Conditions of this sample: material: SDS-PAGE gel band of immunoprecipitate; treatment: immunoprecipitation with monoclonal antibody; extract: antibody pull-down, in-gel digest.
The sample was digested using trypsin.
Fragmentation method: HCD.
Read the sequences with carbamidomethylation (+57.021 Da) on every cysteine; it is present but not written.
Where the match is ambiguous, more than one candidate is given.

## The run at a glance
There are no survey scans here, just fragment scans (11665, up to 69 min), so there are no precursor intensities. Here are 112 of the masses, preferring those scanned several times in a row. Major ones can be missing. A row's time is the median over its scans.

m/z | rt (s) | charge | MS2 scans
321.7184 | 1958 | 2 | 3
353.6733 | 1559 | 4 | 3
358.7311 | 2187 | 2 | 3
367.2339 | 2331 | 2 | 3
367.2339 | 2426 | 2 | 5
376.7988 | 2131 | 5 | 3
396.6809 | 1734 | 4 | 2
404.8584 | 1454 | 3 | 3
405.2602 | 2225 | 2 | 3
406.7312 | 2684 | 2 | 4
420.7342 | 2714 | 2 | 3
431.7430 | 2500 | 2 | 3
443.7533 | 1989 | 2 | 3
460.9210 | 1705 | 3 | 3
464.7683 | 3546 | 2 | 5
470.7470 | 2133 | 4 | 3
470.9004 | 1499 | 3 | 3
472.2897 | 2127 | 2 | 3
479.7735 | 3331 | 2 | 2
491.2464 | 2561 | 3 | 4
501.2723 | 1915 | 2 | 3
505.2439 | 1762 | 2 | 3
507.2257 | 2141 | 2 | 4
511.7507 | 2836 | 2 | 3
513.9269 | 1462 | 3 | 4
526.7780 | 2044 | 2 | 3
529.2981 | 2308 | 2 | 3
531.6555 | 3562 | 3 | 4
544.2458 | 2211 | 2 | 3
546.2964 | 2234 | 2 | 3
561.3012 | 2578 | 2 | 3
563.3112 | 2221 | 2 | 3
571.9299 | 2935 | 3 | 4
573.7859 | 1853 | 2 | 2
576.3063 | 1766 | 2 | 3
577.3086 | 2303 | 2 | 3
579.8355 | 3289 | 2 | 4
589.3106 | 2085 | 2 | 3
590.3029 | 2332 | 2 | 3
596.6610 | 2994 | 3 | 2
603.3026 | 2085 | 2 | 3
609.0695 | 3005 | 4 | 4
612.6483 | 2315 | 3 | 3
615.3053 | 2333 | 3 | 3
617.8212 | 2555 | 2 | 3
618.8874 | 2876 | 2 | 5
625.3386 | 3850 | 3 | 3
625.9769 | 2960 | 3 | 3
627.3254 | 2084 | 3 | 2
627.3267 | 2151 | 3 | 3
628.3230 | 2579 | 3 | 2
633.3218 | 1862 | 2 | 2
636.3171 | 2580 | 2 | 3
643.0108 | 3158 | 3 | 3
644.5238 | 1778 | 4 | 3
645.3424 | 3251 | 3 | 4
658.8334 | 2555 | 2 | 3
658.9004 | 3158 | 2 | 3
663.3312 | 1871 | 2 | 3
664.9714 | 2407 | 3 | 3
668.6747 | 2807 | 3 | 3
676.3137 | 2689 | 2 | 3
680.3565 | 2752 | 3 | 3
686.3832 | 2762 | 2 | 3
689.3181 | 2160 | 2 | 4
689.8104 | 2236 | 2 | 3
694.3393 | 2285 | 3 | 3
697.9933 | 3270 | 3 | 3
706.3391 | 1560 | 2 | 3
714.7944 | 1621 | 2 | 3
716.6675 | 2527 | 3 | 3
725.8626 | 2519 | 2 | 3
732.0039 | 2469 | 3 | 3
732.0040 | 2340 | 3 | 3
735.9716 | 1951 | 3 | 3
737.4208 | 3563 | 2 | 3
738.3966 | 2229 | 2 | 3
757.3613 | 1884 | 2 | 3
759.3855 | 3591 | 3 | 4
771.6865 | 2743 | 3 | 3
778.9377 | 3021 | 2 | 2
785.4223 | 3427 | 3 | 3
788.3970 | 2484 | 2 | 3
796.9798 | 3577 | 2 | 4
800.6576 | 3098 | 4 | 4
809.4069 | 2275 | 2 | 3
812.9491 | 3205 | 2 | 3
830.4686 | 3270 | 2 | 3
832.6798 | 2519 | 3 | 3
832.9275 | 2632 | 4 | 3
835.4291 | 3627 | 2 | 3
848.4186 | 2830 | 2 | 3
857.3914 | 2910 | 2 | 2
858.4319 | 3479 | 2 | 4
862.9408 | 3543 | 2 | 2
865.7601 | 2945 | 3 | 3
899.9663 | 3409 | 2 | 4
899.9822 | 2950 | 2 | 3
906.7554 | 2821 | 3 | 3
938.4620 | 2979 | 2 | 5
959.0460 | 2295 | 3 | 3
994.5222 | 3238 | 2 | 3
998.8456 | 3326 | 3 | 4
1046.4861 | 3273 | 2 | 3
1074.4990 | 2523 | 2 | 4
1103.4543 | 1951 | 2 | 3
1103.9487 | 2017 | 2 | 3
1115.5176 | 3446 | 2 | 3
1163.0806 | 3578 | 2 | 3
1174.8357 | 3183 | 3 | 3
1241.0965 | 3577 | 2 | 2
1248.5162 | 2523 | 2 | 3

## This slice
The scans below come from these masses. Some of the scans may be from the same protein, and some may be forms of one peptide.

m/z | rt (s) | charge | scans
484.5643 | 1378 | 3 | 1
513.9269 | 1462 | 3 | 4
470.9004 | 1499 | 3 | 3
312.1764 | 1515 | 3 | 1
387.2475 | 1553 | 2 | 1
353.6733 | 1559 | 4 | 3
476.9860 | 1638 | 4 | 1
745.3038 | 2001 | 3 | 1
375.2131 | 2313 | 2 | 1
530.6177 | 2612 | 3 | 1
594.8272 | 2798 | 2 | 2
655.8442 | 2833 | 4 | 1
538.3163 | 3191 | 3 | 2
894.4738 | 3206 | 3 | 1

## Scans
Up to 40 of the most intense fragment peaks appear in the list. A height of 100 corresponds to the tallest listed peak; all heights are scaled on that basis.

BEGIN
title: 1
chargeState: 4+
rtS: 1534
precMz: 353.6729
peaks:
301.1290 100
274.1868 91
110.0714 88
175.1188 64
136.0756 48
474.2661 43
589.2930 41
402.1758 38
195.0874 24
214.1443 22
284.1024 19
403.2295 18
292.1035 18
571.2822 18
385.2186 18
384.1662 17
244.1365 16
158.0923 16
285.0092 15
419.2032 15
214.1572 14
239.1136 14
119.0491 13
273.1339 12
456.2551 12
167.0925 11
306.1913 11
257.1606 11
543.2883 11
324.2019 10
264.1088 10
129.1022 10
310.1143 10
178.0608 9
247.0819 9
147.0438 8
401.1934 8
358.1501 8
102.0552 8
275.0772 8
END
Call: YHTINGHN[Deamidated]AEVR
Estimated probability: 0.90
Alternative assignments: YHTIN[Deamidated]GHNAEVR (0.10)
The peaks do not settle the modification site.
Peak labels for the leading candidate:
301.1290,b2
274.1868,y2
110.0714,imm. H
175.1188,y1
136.0756,imm. Y
474.2661,y4
589.2930,y5
402.1758,b3
195.0874,int GH
403.2295,y3
571.2822,y5-H2O
385.2186,y3-H2O
384.1662,b3-H2O
158.0923,y1-NH3
239.1136,int HT
273.1339,a2
456.2551,y4-H2O
167.0925,int GH-CO
257.1606,y2-NH3
310.1143,int GHN[Deamidated]
102.0552,imm. E

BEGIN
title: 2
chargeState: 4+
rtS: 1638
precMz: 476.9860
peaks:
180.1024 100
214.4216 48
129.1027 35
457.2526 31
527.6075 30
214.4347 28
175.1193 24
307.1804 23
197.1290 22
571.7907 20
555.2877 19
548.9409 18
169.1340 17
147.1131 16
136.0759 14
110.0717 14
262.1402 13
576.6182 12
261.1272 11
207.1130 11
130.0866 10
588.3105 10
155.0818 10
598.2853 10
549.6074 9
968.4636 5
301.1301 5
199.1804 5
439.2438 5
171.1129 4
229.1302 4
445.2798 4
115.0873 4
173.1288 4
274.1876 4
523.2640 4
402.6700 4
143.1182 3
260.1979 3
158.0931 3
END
Call: LM[Oxidation]AM[Oxidation]QRPGPYDRPGAGR
Estimated probability: 0.90
Peak labels:
457.2526,y5
175.1193,y1
307.1804,y6^2+
197.1290,b2-CH4SO
571.7907,y11^2+
548.9409,y15^3+
136.0759,imm. Y
261.1272,b2
439.2438,int QRPG
229.1302,y5^2+
523.2640,y10^2+
158.0931,y1-NH3

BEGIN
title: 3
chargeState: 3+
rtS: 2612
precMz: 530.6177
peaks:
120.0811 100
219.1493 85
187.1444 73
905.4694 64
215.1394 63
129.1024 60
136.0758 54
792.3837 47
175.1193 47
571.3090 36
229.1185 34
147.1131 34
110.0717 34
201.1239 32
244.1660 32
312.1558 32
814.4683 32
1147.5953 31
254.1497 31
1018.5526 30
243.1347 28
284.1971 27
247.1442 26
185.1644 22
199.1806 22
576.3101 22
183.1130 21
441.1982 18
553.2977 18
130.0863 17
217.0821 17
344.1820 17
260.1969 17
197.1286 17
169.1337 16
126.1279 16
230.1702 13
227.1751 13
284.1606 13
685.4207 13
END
Call: IDTIEIITDRQ[Deamidated]SGK
Estimated probability: 0.95
Peak labels:
905.4694,y8
129.1024,y1-H2O
792.3837,y7
229.1185,b2
147.1131,y1
201.1239,a2
312.1558,b3-H2O
1147.5953,y10
1018.5526,y9
576.3101,y5
130.0863,y1-NH3
344.1820,int TIE

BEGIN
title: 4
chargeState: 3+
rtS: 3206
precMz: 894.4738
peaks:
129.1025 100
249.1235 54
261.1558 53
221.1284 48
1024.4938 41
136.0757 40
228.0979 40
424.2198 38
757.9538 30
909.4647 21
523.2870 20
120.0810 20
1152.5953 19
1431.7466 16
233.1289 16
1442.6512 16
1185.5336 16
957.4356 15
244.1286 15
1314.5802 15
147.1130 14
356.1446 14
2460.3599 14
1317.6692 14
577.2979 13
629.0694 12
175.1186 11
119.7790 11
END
Call: GSTPYGGVKLEDLIVKDGLTDVYNK
Estimated probability: 0.90
Peak labels:
129.1025,y1-H2O
261.1558,y2
1024.4938,y9
136.0757,imm. Y
228.0979,b3-H2O
424.2198,y3
909.4647,y8
523.2870,y4
1152.5953,y10
244.1286,y2-NH3
147.1130,y1
1317.6692,b13

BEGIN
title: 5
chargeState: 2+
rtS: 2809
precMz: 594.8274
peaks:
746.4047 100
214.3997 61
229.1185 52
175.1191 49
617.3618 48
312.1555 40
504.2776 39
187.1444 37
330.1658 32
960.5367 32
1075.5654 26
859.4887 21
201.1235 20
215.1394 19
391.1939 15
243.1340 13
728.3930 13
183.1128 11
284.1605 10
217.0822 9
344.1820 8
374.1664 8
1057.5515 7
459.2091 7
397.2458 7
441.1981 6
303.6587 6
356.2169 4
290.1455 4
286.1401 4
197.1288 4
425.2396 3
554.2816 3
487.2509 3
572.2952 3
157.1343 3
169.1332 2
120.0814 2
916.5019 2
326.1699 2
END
Compared with scan 3, this peptide measures about 401.19 Da lighter. The peaks in common include that scan's b2. Shifted by that mass: scan 3's y5 to 175.1191 (y1 here), y7 to 391.1939 (y3 here), y8 to 504.2776 (y4 here), y9 to 617.3618 (y5 here), y10 to 746.4047 (y6 here).
Call: IDTIEIITDR
Estimated probability: 0.99
Peak labels:
746.4047,y6
229.1185,b2
175.1191,y1
617.3618,y5
312.1555,b3-H2O
504.2776,y4
187.1444,int TI-CO
330.1658,b3
960.5367,y8
1075.5654,y9
859.4887,y7
201.1235,a2
215.1394,int TI
391.1939,y3
243.1340,int IE
728.3930,y6-H2O
217.0822,int DT
344.1820,int TIE
374.1664,y3-NH3
1057.5515,y9-H2O
459.2091,int DTIE
356.2169,int IEI
290.1455,y2
197.1288,int TI-H2O
425.2396,b4-H2O
554.2816,b5-H2O
487.2509,y4-NH3
572.2952,b5
326.1699,int TIE-H2O

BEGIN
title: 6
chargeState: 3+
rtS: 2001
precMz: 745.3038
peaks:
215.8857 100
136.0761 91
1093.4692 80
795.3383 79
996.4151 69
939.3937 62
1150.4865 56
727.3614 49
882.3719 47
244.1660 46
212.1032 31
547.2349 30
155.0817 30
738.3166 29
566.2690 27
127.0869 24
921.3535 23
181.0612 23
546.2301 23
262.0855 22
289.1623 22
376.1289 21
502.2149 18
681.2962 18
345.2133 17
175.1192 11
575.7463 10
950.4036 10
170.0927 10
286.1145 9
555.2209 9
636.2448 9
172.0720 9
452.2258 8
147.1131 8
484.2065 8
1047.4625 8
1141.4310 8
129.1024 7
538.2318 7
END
Call: NM[Oxidation]GGPYGGGNYGPGGSGGS[Formyl]GGYGGR
Estimated probability: 0.90
Peak labels:
136.0761,imm. Y
1093.4692,y13
795.3383,y9
996.4151,y12
939.3937,y11
1150.4865,y14
882.3719,y10
212.1032,int GGP
547.2349,y13^2+
155.0817,int GP
738.3166,y8
566.2690,y6
127.0869,int GP-CO
921.3535,b10
546.2301,int PYGGGN
262.0855,b2
289.1623,y3
376.1289,b4
681.2962,y7
175.1192,y1
575.7463,y14^2+
286.1145,int GGGN
636.2448,b6
172.0720,int GN
452.2258,y4
1141.4310,b12
538.2318,y13-H2O^2+

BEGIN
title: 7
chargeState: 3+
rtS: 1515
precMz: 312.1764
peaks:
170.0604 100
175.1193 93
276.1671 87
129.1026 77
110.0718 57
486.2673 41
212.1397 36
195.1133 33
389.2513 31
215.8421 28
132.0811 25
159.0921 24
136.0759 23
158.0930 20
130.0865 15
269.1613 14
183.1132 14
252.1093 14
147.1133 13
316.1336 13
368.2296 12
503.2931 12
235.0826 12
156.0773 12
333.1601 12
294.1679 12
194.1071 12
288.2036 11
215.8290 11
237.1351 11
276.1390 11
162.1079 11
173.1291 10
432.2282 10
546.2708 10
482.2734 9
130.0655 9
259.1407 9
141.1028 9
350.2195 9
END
Call: KM[Oxidation]GVNLTR
Estimated probability: 0.99
Peak labels:
175.1193,y1
276.1671,y2
486.2673,y4-NH3
212.1397,b2-CH4SO
389.2513,y3
158.0930,y1-NH3
269.1613,b3-CH4SO
316.1336,b3-NH3
368.2296,b4-CH4SO
503.2931,y4
333.1601,b3
276.1390,b2
432.2282,b4
546.2708,b5
482.2734,b5-CH4SO
259.1407,y2-NH3

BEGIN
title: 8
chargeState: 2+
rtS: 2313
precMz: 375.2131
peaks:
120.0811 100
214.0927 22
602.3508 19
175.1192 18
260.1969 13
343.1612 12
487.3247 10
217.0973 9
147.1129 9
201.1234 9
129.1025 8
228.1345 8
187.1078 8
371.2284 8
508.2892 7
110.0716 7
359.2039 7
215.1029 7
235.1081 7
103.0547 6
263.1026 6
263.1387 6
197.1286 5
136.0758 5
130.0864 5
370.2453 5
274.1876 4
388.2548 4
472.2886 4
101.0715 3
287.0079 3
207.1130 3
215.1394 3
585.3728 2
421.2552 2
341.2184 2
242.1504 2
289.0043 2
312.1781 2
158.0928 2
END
Call: DFVGALK
Estimated probability: 0.90
Peak labels:
120.0811,imm. F
260.1969,y2
487.3247,y5
147.1129,y1
129.1025,y1-H2O
228.1345,int VGA
371.2284,y4-NH3
235.1081,a2
263.1026,b2
130.0864,y1-NH3
370.2453,y4-H2O
388.2548,y4
341.2184,int VGAL
242.1504,int GAL

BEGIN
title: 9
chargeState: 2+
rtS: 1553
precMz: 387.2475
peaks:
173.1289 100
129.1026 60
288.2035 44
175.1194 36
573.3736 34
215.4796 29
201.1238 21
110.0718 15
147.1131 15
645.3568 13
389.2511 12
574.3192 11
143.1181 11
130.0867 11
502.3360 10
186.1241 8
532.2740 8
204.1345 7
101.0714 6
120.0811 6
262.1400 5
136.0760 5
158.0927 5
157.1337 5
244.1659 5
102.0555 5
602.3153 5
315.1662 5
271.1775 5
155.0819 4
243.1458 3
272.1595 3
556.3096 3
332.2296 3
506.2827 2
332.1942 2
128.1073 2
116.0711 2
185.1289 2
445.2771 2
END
Call: SLALGGKK
Estimated probability: 0.85
Peak labels:
173.1289,a2
129.1026,y1-H2O
573.3736,y6
201.1238,b2
147.1131,y1
389.2511,y4
130.0867,y1-NH3
502.3360,y5
186.1241,int GK
157.1337,int LA-CO
244.1659,a3
243.1458,int GGK
272.1595,b3
332.2296,y3
185.1289,int LA

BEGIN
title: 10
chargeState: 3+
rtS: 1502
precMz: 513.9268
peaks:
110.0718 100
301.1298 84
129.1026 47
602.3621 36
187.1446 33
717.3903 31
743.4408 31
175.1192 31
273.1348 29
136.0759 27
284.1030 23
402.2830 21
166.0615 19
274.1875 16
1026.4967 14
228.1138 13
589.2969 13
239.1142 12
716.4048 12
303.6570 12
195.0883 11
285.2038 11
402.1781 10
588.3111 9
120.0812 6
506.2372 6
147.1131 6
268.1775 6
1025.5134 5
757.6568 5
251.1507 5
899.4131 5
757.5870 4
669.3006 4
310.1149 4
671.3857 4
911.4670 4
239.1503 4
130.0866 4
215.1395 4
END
Against scan 1, the neutral mass is about 128.10 Da heavier. Shared peaks include that scan's b2 and b3. Moved by the same mass: scan 1's y2 to 402.2830 (y3 here), y4 to 602.3621 (y5 here), y5 to 717.3903 (y6 here).
Call: YHTINGHN[Deamidated]AEVRK
Estimated probability: 0.95
Peak labels:
110.0718,imm. H
301.1298,b2
129.1026,y1-H2O
602.3621,y5
187.1446,int TI-CO
717.3903,y6
273.1348,a2
136.0759,imm. Y
402.2830,y3
239.1142,int HT
195.0883,int GH
285.2038,y2-H2O
402.1781,b3
147.1131,y1
1025.5134,y9
669.3006,b6-NH3
310.1149,int GHN[Deamidated]
911.4670,y8
130.0866,y1-NH3
215.1395,int TI

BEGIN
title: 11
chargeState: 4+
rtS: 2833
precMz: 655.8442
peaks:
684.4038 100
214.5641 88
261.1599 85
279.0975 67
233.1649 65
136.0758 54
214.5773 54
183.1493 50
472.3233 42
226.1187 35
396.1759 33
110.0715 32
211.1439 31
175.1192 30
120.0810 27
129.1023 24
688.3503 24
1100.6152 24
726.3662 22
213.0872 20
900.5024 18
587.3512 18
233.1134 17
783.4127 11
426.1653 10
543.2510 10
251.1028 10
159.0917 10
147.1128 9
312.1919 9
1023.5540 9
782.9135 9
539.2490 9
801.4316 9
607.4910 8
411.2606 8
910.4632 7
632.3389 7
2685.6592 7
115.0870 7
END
Call: VTDHATTALLHYQLPQM[Oxidation]PDVVVR
Estimated probability: 0.90
Peak labels:
684.4038,y6
136.0758,imm. Y
472.3233,y4
110.0715,imm. H
175.1192,y1
726.3662,b13^2+
587.3512,y5
783.4127,b14^2+ isotope
1023.5540,b10
782.9135,b14^2+
910.4632,b9
632.3389,y16^3+

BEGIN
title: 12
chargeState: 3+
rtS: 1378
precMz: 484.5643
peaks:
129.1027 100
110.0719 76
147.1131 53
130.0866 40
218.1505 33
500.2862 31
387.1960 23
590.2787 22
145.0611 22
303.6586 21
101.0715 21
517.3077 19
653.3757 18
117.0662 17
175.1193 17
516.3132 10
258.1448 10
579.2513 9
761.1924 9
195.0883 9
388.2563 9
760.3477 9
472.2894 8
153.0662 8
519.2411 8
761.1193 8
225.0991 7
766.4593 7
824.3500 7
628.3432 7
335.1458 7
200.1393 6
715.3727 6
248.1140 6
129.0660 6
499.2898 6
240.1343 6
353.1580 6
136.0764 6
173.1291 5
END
Call: TRELQSM[Oxidation]ADQEK
Estimated probability: 0.99
Peak labels:
129.1027,y1-H2O
147.1131,y1
130.0866,y1-NH3
500.2862,b4
387.1960,b3
590.2787,y5
101.0715,imm. Q
258.1448,y2-H2O
760.3477,y7-CH4SO
472.2894,a4
519.2411,y4
824.3500,y7
628.3432,b5
715.3727,b6
Apparently also in the isolation window: GSNTTSHLHQAVAK (3+), giving b2 145.0611, y2 218.1505, y4 388.2563, y5 516.3132, y6 653.3757, y7 766.4593

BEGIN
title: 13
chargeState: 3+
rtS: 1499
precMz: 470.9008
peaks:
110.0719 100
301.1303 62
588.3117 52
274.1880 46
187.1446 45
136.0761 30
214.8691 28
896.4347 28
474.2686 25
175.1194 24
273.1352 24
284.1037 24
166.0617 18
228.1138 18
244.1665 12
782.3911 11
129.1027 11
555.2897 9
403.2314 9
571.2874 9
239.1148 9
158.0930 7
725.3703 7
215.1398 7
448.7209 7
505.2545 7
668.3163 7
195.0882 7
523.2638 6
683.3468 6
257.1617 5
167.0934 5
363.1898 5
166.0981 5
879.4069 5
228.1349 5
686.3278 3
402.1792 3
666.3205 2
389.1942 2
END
Against scan 1, the neutral mass is about 0.98 Da lighter. The peaks in common include that scan's b2, b3, y1, y2, y3 and y4. Shifted by that mass: that scan's y5 to 588.3117.
Call: YHTINGHNAEVR
Estimated probability: 0.99
Peak labels:
110.0719,imm. H
301.1303,b2
588.3117,y5
274.1880,y2
187.1446,int TI-CO
136.0761,imm. Y
896.4347,y8
474.2686,y4
175.1194,y1
273.1352,a2
782.3911,y7
403.2314,y3
571.2874,y5-NH3
239.1148,int HT
158.0930,y1-NH3
725.3703,y6
215.1398,int TI
448.7209,y8^2+
668.3163,b6-H2O
195.0882,int GH
257.1617,y2-NH3
167.0934,int GH-CO
363.1898,y6^2+
879.4069,y8-NH3
228.1349,int IN
686.3278,b6
402.1792,b3

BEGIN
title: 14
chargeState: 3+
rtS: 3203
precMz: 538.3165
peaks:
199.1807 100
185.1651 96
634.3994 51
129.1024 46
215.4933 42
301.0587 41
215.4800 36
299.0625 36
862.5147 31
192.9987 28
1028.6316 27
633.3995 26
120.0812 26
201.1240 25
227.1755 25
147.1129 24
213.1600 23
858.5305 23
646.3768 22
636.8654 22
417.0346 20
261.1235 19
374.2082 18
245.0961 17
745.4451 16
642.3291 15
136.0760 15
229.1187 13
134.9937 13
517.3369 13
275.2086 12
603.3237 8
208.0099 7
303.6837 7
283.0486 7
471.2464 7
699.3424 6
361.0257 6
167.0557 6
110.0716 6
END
Call: IINPM[Oxidation]GLLVEELKK
Estimated probability: 0.99
Peak labels:
199.1807,a2
129.1024,y1-H2O
1028.6316,y9
227.1755,b2
147.1129,y1
858.5305,y7
646.3768,y5
636.8654,y11^2+
745.4451,y6
642.3291,b6
517.3369,y4
275.2086,y2
471.2464,int LVEE

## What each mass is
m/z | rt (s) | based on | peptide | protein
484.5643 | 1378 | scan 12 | TRELQSM[Oxidation]ADQEK | PYCR2
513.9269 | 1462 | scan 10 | YHTINGHN[Deamidated]AEVRK | HNRNPA2B1
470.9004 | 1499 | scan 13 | YHTINGHNAEVR | HNRNPA2B1
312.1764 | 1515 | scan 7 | KM[Oxidation]GVNLTR | PYCR2
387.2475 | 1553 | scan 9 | SLALGGKK | PYCR2
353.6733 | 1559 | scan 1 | YHTINGHN[Deamidated]AEVR (site uncertain) | HNRNPA2B1
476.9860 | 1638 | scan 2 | LM[Oxidation]AM[Oxidation]QRPGPYDRPGAGR | HNRNPH1 (or a close relative)
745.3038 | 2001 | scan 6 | NM[Oxidation]GGPYGGGNYGPGGSGGS[Formyl]GGYGGR | HNRNPA2B1
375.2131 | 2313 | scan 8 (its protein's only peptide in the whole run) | DFVGALK | indole-3-glycerol-phosphate synthase (C0PGV5) (rests on one peptide)
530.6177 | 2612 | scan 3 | IDTIEIITDRQ[Deamidated]SGK | HNRNPA2B1
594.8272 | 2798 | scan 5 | IDTIEIITDR | HNRNPA2B1
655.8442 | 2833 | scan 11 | VTDHATTALLHYQLPQM[Oxidation]PDVVVR | MED27
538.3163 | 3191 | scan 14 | IINPM[Oxidation]GLLVEELKK | MRPL44
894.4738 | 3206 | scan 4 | GSTPYGGVKLEDLIVKDGLTDVYNK | ACAT1

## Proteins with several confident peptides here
- Scans 1, 3, 5, 6, 10 and 13: 5 peptides of Heterogeneous nuclear ribonucleoproteins A2/B1 (HNRNPA2B1, P22626, Homo sapiens). These scans cover residues 138-151, 174-186 and 326-350 of its 353 residues.
- Scans 7, 9 and 12: 3 peptides of Pyrroline-5-carboxylate reductase 2 (PYCR2, Q96C36, Homo sapiens). These scans cover residues 47-54, 265-276 and 312-319 of its 320 residues.